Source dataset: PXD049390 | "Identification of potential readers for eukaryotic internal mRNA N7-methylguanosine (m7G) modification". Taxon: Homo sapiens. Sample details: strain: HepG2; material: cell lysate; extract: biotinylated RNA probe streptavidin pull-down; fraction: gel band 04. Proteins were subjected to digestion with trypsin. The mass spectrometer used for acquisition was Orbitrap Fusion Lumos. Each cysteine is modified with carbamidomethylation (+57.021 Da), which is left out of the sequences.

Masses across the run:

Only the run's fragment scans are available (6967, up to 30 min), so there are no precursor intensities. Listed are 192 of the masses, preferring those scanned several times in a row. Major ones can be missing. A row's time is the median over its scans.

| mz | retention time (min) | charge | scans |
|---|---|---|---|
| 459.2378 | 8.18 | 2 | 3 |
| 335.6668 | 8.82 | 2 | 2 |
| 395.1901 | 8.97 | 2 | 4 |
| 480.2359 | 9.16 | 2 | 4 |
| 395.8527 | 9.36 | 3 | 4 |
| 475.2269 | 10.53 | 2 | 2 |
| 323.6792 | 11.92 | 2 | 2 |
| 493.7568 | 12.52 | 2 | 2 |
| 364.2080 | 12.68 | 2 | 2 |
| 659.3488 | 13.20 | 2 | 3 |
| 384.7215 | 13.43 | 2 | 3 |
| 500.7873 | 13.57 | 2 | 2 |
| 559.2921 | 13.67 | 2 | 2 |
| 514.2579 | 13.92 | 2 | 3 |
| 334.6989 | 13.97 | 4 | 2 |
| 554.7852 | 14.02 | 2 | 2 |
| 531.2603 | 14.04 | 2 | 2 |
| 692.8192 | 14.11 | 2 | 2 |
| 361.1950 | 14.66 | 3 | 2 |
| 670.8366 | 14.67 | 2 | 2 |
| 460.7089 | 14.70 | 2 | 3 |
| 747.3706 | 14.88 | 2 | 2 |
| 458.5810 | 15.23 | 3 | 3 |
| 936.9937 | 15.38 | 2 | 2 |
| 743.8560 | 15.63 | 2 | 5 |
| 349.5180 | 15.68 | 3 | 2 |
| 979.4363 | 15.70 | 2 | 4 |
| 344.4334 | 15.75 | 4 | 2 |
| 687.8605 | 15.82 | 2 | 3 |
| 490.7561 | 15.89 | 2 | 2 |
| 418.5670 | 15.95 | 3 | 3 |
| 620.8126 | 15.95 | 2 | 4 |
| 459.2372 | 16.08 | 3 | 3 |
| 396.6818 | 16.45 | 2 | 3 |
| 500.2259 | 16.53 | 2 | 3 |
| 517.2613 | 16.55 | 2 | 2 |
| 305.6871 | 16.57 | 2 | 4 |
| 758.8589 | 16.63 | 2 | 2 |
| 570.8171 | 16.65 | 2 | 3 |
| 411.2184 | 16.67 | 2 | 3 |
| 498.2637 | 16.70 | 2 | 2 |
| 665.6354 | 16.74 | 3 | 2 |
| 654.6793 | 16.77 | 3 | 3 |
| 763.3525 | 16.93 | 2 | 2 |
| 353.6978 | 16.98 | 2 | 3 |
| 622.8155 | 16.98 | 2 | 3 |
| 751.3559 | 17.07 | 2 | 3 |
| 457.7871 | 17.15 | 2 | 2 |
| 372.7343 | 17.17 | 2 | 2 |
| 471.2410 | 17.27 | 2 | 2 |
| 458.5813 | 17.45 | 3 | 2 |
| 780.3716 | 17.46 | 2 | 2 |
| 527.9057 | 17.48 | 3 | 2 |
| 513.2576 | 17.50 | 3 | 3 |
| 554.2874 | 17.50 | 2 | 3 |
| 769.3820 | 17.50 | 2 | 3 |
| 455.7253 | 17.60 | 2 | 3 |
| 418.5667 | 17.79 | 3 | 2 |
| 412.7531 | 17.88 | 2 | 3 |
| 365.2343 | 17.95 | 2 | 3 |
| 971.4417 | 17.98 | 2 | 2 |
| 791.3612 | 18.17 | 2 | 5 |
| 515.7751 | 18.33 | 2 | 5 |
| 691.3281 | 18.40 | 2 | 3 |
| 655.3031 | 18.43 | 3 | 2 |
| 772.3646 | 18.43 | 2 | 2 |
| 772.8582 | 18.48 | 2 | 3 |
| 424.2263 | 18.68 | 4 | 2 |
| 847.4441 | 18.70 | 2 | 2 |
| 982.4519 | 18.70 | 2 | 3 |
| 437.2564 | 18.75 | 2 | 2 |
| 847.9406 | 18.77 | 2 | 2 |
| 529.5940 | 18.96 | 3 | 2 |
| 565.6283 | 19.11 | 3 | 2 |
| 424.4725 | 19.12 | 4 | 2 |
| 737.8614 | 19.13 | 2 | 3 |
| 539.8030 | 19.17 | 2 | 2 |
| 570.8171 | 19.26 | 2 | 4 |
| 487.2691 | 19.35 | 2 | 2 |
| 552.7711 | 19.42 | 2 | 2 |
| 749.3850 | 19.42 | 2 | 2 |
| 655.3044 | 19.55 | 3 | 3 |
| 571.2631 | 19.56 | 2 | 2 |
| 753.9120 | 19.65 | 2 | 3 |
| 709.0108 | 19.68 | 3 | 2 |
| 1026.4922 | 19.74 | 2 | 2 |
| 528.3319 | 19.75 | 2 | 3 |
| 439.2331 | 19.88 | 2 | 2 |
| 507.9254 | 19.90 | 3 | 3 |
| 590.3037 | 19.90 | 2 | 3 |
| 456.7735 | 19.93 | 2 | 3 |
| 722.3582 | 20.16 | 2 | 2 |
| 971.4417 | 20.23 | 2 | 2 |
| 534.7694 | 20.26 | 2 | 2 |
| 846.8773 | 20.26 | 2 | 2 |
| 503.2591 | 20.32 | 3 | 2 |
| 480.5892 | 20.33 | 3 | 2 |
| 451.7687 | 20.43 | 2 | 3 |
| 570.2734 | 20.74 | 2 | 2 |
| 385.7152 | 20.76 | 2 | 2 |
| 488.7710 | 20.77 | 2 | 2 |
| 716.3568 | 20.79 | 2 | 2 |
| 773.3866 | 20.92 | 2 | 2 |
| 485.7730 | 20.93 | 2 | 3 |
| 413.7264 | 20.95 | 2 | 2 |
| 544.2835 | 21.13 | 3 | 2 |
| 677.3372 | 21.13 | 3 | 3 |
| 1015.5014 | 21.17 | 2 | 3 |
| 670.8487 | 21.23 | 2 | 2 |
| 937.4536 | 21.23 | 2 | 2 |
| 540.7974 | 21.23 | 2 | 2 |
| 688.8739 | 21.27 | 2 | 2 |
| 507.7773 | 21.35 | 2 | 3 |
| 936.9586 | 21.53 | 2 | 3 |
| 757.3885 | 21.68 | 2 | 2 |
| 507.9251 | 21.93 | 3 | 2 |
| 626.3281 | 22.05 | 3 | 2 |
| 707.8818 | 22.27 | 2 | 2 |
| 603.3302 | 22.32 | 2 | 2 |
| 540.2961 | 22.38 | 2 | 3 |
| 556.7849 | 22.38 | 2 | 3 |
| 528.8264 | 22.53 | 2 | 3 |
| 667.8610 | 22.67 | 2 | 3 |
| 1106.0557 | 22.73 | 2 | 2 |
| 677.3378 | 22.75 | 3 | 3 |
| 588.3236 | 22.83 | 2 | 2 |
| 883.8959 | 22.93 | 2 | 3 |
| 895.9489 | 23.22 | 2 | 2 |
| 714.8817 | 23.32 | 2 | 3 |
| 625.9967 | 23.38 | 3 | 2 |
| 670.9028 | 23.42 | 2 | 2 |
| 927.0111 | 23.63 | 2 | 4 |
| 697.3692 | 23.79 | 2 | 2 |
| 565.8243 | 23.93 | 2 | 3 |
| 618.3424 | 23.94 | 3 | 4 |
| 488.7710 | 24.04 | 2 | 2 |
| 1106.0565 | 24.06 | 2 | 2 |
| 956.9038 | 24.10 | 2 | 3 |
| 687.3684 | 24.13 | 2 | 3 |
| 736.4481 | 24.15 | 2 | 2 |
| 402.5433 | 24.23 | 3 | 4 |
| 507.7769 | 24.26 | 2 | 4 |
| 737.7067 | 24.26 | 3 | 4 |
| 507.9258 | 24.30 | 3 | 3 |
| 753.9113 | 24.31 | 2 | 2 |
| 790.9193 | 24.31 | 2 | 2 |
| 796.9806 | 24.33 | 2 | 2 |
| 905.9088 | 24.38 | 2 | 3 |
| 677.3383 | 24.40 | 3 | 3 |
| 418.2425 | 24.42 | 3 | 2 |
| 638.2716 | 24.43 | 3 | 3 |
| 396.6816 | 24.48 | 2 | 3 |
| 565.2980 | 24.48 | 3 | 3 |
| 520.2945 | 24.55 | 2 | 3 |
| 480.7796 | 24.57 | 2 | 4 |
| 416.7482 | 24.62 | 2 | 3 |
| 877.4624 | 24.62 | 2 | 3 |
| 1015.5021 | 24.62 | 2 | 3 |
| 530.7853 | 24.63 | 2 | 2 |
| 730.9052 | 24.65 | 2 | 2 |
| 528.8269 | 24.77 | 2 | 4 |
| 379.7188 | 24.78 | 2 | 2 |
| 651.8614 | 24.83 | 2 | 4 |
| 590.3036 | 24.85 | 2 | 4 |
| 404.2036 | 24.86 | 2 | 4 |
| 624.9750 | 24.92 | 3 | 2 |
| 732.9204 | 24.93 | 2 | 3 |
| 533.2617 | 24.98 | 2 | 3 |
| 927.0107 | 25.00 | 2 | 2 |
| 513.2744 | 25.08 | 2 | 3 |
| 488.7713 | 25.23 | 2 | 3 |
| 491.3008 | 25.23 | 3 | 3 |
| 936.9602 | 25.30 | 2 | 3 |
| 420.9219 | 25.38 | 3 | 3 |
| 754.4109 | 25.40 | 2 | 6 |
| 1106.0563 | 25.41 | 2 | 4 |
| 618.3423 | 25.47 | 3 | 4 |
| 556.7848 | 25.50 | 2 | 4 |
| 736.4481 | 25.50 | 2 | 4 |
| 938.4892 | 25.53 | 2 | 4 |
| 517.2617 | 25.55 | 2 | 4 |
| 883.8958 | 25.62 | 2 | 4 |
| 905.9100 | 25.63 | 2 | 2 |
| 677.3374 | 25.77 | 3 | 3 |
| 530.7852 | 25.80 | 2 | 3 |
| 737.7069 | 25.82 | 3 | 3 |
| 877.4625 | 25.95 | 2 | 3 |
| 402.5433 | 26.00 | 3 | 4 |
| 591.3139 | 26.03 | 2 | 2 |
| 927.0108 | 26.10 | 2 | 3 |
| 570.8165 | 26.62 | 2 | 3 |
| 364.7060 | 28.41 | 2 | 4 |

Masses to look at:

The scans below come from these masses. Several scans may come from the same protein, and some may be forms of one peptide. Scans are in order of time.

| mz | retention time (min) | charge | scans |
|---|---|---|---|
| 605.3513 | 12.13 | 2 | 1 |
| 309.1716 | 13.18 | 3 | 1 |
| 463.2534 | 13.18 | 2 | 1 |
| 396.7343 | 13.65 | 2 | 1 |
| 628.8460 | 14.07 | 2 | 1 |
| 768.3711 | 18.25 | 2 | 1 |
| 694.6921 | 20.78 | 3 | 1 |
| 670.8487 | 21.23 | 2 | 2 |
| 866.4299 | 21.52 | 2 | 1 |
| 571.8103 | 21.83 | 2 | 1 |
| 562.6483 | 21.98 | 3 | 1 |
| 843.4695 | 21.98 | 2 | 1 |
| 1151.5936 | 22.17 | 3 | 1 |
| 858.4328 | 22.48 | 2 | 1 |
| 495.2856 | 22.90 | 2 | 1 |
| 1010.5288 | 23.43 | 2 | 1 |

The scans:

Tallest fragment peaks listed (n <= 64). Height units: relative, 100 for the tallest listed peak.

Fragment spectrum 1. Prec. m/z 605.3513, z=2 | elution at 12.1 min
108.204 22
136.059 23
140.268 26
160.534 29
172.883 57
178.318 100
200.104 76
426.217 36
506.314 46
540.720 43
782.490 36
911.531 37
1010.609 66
Interpreted peaks:
- 782.490: y7
- 911.531: y8 +E
- 1010.609: y9 +V
- 200.104: b2 +AQ
Ranked matches:
* AQVEAVHKVTK	0.90
Protein: Band 4.1-like protein 5 (EPB41L5, Q9HCM4)

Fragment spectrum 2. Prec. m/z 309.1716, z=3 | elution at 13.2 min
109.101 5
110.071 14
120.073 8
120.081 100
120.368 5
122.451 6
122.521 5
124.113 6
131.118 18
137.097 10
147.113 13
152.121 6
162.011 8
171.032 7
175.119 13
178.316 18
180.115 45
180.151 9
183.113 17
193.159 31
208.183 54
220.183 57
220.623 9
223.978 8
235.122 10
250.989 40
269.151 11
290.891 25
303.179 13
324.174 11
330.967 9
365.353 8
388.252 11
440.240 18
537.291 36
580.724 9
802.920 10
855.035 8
Interpreted peaks:
- 175.119: y1 +R
- 303.179: y2 +Q
- 440.240: y3 +H
- 220.623: y3 2+
- 537.291: y4 +P
- 269.151: y4 2+
- 110.071: imm(H)
- 120.081: imm(F)
Ranked matches:
* FLQPHQR	0.95
Protein: Protein SDA1 homolog (SDAD1, Q9NVU7)

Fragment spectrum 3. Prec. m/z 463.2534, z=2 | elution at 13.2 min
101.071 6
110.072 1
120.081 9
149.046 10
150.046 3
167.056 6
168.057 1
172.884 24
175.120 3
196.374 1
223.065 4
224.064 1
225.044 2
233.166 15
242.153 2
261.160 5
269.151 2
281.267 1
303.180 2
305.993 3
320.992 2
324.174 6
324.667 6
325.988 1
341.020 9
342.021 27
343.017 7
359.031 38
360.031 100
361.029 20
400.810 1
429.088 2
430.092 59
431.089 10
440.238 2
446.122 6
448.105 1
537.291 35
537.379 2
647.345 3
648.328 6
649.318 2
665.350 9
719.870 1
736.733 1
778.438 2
Same neutral mass as scan 2, at another charge and at about the same time. Recurring here: that scan's y1, y2, y3, y4 and y4 2+.
Interpreted peaks:
- 175.120: y1 +R
- 303.180: y2 +Q
- 440.238: y3 +H
- 537.291: y4 +P
- 269.151: y4 2+
- 665.350: y5 +Q
- 778.438: y6 +L
- 261.160: b2 +FL
- 648.328: y5-NH3
- 324.667: y5-NH3 2+
- 233.166: a2
- 101.071: imm(Q)
- 110.072: imm(H)
- 120.081: imm(F)
Ranked matches:
* FLQPHQR	0.99
Protein: Protein SDA1 homolog (SDAD1, Q9NVU7)

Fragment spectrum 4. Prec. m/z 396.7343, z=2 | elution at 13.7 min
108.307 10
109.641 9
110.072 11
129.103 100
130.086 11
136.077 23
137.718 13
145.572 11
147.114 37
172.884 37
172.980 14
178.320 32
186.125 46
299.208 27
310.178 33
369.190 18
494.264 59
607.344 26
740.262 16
Interpreted peaks:
- 147.114: y1 +K
- 310.178: y2 +Y
- 494.264: y4 +PS
- 607.344: y5 +L
- 186.125: b2 +GK
- 299.208: b3 +L
- 129.103: y1-H2O
- 130.086: y1-NH3
- 136.077: imm(Y)
Ranked matches:
* GKLPSYK	0.98
Protein: Cleavage stimulation factor subunit 3 (CSTF3, Q12996)

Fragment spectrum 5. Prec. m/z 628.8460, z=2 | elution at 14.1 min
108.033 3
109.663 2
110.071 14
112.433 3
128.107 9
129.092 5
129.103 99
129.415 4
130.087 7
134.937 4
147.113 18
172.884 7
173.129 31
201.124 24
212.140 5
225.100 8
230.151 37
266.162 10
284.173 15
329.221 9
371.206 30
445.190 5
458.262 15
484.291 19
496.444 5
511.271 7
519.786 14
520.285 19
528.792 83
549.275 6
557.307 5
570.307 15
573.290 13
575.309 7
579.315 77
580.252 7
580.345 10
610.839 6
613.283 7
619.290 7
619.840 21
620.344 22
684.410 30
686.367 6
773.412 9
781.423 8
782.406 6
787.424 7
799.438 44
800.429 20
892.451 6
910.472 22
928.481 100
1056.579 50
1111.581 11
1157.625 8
Interpreted peaks:
- 147.113: y1 +K
- 284.173: y2 +H
- 371.206: y3 +S
- 484.291: y4 +L
- 684.410: y6 +SL
- 799.438: y7 +D
- 928.481: y8 +E
- 1056.579: y9 +K
- 528.792: y9 2+
- 1157.625: y10 +T
- 579.315: y10 2+
- 201.124: b2 +VT
- 329.221: b3 +K
- 458.262: b4 +E
- 573.290: b5 +D
- 773.412: b7 +SL
- 129.103: y1-H2O
- 130.087: y1-NH3
- 266.162: y2-H2O
- 580.345: y5-NH3
- 781.423: y7-H2O
- 782.406: y7-NH3
- 910.472: y8-H2O
- 519.786: y9-H2O 2+
- 520.285: y9-NH3 2+
- 570.307: y10-H2O 2+
- 173.129: a2
- 619.840: p-H2O 2+
- 620.344: p-NH3 2+
- 212.140: internal TK-H2O
- 225.100: internal SH
- 230.151: internal TK
- 110.071: imm(H)
Ranked matches:
* VTKEDSLLSHK	0.99
Protein: Band 4.1-like protein 5 (EPB41L5, Q9HCM4)

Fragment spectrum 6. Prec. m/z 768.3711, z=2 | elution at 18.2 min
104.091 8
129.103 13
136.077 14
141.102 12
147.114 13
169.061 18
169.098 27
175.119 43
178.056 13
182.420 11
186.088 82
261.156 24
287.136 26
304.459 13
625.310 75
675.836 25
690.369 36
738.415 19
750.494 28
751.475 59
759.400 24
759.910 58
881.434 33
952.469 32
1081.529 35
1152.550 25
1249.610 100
Interpreted peaks:
- 147.114: y1 +K
- 261.156: y2 +N
- 881.434: y7
- 952.469: y8 +A
- 1081.529: y9 +Q(deam)
- 1152.550: y10 +A
- 1249.610: y11 +P
- 625.310: y11 2+
- 675.836: y12 2+ +T
- 186.088: b2 +GQ
- 287.136: b3 +T
- 129.103: y1-H2O
- 169.061: b2-NH3
- 141.102: internal PA-CO
- 169.098: internal PA
- 136.077: imm(Y)
Ranked matches:
* GQTPAQ(deam)AETNYLNK	0.99
Protein: Band 4.1-like protein 5 (EPB41L5, Q9HCM4)

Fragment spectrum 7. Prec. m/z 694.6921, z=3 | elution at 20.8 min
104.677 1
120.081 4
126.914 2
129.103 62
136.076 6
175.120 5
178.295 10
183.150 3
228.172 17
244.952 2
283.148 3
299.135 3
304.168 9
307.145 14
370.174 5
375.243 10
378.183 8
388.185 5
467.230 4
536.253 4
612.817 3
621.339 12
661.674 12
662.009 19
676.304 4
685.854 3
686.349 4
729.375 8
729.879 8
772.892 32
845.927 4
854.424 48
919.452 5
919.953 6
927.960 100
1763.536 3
Interpreted peaks:
- 175.120: y1 +R
- 621.339: y10 2+
- 685.854: y11 2+ +E
- 729.375: y12 2+ +S
- 772.892: y13 2+ +S
- 854.424: y14 2+ +Y
- 927.960: y15 2+ +F
- 661.674: y16 3+ +K
- 228.172: b2 +VK
- 375.243: b3 +F
- 919.452: y15-NH3 2+
- 304.168: b5-H2O 2+
- 120.081: imm(F)
- 136.076: imm(Y)
- 662.009: y16 3+ 13C
- 729.879: y12 2+ 13C
- 919.953: y15-NH3 2+ 13C
Ranked matches:
* VKFYSSEPNNLREELTR	0.90
Protein: Band 4.1-like protein 5 (EPB41L5, Q9HCM4)

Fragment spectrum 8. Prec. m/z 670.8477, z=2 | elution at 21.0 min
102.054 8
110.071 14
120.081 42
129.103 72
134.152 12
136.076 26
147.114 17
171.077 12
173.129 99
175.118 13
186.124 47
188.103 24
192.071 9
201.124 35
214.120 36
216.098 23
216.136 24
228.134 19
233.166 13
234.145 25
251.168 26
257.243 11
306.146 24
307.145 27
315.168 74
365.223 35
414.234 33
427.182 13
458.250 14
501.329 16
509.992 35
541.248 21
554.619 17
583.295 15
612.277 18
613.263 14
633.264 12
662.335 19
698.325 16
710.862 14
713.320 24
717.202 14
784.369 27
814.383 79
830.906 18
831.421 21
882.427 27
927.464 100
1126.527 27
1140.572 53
Interpreted peaks:
- 147.114: y1 +K
- 234.145: y2 +S
- 541.248: y4 +CF
- 612.277: y5 +A
- 713.320: y6 +T
- 814.383: y7 +T
- 927.464: y8 +I
- 1140.572: y10 +NV
- 201.124: b2 +TV
- 315.168: b3 +N
- 414.234: b4 +V
- 129.103: y1-H2O
- 216.136: y2-H2O
- 173.129: a2
- 662.335: p-NH3 2+
- 186.124: internal VN-CO
- 214.120: internal VN
- 120.081: imm(F)
Ranked matches:
* TVNVITTACFSK	0.99
Protein: Protein SDA1 homolog (SDAD1, Q9NVU7)

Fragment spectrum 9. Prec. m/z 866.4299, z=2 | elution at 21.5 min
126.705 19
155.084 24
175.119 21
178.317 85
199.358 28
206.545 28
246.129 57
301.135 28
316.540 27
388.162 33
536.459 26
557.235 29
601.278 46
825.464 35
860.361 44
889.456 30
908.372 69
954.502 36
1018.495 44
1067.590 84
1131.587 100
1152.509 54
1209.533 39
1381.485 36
Interpreted peaks:
- 175.119: y1 +R
- 889.456: y8
- 1018.495: y9 +E
- 1131.587: y10 +I
- 388.162: b3 +CLN
- 601.278: b5 +NV
- 825.464: y8-CH4SO
- 954.502: y9-CH4SO
- 1067.590: y10-CH4SO
- 246.129: a2
Ranked matches:
* CLNNVIESPGLNVM(ox)R	0.90
Protein: Band 4.1-like protein 5 (EPB41L5, Q9HCM4)

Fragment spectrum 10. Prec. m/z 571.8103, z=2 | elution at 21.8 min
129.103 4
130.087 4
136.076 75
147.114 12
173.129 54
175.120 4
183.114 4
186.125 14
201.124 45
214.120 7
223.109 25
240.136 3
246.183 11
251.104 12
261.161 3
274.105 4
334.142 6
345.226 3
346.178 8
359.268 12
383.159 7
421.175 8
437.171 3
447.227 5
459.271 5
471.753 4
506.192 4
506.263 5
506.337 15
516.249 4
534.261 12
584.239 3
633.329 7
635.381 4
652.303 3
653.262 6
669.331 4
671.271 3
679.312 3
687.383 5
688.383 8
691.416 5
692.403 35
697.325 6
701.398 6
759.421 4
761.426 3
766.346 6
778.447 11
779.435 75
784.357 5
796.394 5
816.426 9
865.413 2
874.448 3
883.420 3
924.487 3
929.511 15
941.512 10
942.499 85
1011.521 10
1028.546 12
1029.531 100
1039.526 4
Interpreted peaks:
- 147.114: y1 +K
- 246.183: y2 +V
- 359.268: y3 +L
- 506.337: y4 +F
- 635.381: y5 +Q(deam)
- 692.403: y6 +G
- 779.435: y7 +S
- 942.499: y8 +Y
- 471.753: y8 2+
- 1029.531: y9 +S
- 201.124: b2 +IS
- 784.357: b7
- 129.103: y1-H2O
- 130.087: y1-NH3
- 761.426: y7-H2O
- 924.487: y8-H2O
- 1011.521: y9-H2O
- 506.263: y9-H2O 2+
- 183.114: b2-H2O
- 346.178: b3-H2O
- 766.346: b7-H2O
- 173.129: a2
- 223.109: internal SY-CO
- 251.104: internal SY
- 261.161: internal FL
- 274.105: internal SGQ(deam)
- 334.142: internal GQ(deam)F
- 421.175: internal SGQ(deam)F
- 437.171: internal YSGQ(deam)
- 447.227: internal GQ(deam)FL
- 136.076: imm(Y)
Ranked matches:
* ISYSGQ(deam)FLVK	0.99
Protein: Insulin-like growth factor 2 mRNA-binding protein 1 (IGF2BP1, Q9NZI8)

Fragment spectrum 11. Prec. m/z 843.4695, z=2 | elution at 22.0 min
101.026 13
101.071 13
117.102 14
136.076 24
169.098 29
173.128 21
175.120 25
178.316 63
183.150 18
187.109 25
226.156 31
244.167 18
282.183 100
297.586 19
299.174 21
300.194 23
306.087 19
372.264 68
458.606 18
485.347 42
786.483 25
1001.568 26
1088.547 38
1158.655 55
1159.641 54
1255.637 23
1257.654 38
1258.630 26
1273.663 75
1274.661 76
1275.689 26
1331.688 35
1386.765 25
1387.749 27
Interpreted peaks:
- 372.264: y3 +PKK
- 485.347: y4 +L
- 786.483: y7 +SVD
- 1158.655: y11
- 1273.663: y12 +D
- 1386.765: y13 +L
- 187.109: b2 +VS
- 300.194: b3 +L
- 1255.637: y12-H2O
- 169.098: b2-H2O
- 282.183: b3-H2O
- 226.156: internal PK
- 1274.661: y12 13C
Ranked matches:
* VSLLDGTDVSVDLPKK	0.90
Protein: Band 4.1-like protein 5 (EPB41L5, Q9HCM4)

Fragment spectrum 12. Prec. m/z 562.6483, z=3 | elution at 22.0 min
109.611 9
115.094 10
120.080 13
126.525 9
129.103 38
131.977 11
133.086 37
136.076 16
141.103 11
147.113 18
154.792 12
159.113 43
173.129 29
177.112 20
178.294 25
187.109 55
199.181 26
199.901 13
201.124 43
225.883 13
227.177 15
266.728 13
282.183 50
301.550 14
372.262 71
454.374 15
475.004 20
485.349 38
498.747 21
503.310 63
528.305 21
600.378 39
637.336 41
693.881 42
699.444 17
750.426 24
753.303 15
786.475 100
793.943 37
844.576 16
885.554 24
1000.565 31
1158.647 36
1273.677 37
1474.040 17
The same neutral mass as scan 11, in a different charge state and at about the same time. The peaks in common include scan 11's b2, y3, y4, y7, y11 and y12.
Interpreted peaks:
- 147.113: y1 +K
- 372.262: y3 +PK
- 485.349: y4 +L
- 600.378: y5 +D
- 699.444: y6 +V
- 786.475: y7 +S
- 885.554: y8 +V
- 1000.565: y9 +D
- 1158.647: y11 +GT
- 1273.677: y12 +D
- 637.336: y12 2+
- 693.881: y13 2+ +L
- 750.426: y14 2+ +L
- 793.943: y15 2+ +S
- 187.109: b2 +VS
- 528.305: b5 +LLD
- 129.103: y1-H2O
- 282.183: b3-H2O
- 159.113: a2
- 173.129: internal SL-CO
- 199.181: internal LL-CO
- 201.124: internal SL
- 227.177: internal LL
Ranked matches:
* VSLLDGTDVSVDLPKK	0.99
Protein: Band 4.1-like protein 5 (EPB41L5, Q9HCM4)

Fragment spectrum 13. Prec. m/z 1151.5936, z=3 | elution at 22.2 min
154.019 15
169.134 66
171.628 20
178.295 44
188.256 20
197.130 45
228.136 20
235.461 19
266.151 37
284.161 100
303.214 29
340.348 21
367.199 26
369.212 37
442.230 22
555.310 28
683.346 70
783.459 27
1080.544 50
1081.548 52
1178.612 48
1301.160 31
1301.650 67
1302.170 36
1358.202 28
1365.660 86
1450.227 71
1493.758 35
Interpreted peaks:
- 303.214: y2 +RK
- 683.346: y5 +QHD
- 1365.660: y12
- 1080.544: y19 2+
- 1178.612: y21 2+ +PV
- 1301.160: y24 2+ +SSA
- 369.212: b4
- 555.310: b6 +VS
- 266.151: internal PVS-H2O
- 284.161: internal PVS
Ranked matches:
* SALPVSPSISSAPVPVEIENLPQSPGTDQHDRK	0.90
Protein: Band 4.1-like protein 5 (EPB41L5, Q9HCM4)

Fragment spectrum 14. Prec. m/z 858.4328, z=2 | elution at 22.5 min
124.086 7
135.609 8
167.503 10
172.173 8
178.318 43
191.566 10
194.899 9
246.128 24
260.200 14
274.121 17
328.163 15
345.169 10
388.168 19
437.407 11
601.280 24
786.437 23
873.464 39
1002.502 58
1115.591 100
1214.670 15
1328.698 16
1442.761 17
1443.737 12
Against scan 9, this peptide measures about 15.99 Da lighter. Shared peaks include scan 9's b3 and b5. Shifted by that mass: scan 9's y8 to 873.464, y9 to 1002.502, y10 to 1115.591.
Interpreted peaks:
- 786.437: y7
- 873.464: y8 +S
- 1002.502: y9 +E
- 1115.591: y10 +I
- 1214.670: y11 +V
- 1328.698: y12 +N
- 1442.761: y13 +N
- 274.121: b2 +CL
- 388.168: b3 +N
- 601.280: b5 +NV
- 246.128: a2
- 328.163: internal NNV
Ranked matches:
* CLNNVIESPGLNVMR	0.99
Protein: Band 4.1-like protein 5 (EPB41L5, Q9HCM4)

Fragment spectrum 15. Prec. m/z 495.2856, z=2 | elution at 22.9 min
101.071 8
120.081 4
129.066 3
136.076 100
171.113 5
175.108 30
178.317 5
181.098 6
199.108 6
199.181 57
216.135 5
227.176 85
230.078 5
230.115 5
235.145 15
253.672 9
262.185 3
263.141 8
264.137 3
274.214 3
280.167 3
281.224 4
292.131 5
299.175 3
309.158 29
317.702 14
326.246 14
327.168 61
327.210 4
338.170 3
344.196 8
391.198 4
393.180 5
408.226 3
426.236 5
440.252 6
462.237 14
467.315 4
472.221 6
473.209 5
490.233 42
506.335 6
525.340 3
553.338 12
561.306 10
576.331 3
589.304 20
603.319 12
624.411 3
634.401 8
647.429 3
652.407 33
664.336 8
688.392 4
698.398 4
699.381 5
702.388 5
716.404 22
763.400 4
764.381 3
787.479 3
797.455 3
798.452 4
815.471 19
Interpreted peaks: none
Ranked matches: none found

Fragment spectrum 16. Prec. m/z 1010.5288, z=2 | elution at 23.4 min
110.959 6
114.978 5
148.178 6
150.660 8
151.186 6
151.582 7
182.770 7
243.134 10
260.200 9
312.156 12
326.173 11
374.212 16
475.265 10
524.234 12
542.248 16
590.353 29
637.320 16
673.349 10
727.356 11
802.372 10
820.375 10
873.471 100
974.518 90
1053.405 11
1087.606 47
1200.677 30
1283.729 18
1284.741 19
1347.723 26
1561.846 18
Interpreted peaks:
- 260.200: y2 +LK
- 590.353: y6
- 873.471: y9 +PAD
- 974.518: y10 +T
- 1087.606: y11 +I
- 1200.677: y12 +L
- 1347.723: y13 +M(ox)
- 1561.846: y15 +TL
- 673.349: b6
- 820.375: b7 +M(ox)
- 1283.729: y13-CH4SO
- 312.156: b3-H2O
- 542.248: b5-H2O
- 802.372: b7-H2O
- 243.134: internal LE
- 374.212: internal LM(ox)L
- 1284.741: y13-CH4SO 13C
Ranked matches:
* ESLETLM(ox)LITPADSGSVLK	0.90
Protein: Band 4.1-like protein 5 (EPB41L5, Q9HCM4)

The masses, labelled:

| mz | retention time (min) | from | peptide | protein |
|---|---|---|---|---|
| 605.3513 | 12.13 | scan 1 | AQVEAVHKVTK | EPB41L5 |
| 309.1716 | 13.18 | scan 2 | FLQPHQR | SDAD1 |
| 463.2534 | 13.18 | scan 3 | FLQPHQR | SDAD1 |
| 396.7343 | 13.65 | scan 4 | GKLPSYK | CSTF3 |
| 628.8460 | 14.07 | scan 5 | VTKEDSLLSHK | EPB41L5 |
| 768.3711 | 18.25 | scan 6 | GQTPAQ(deam)AETNYLNK | EPB41L5 |
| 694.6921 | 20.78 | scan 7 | VKFYSSEPNNLREELTR | EPB41L5 |
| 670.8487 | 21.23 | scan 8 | TVNVITTACFSK | SDAD1 |
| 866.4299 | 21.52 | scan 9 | CLNNVIESPGLNVM(ox)R | EPB41L5 |
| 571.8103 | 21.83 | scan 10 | ISYSGQ(deam)FLVK | IGF2BP1 |
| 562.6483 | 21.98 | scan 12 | VSLLDGTDVSVDLPKK | EPB41L5 |
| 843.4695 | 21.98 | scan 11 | VSLLDGTDVSVDLPKK | EPB41L5 |
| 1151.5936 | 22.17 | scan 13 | SALPVSPSISSAPVPVEIENLPQSPGTDQHDRK | EPB41L5 |
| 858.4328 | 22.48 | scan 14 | CLNNVIESPGLNVMR | EPB41L5 |
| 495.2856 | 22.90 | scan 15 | unassigned | - |
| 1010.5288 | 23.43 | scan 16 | ESLETLM(ox)LITPADSGSVLK | EPB41L5 |

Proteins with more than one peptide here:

- Scans 1, 5, 6, 7, 9, 11, 12, 13, 14 and 16: 8 peptides of Band 4.1-like protein 5 (EPB41L5, Q9HCM4). These scans cover residues 47-62, 120-136, 210-223, 413-445, 543-557, 569-587 and 611-629 of its 733 residues.
- Scans 2, 3 and 8: 2 peptides of Protein SDA1 homolog (SDAD1, Q9NVU7). These scans cover residues 198-209 and 342-348 of its 687 residues.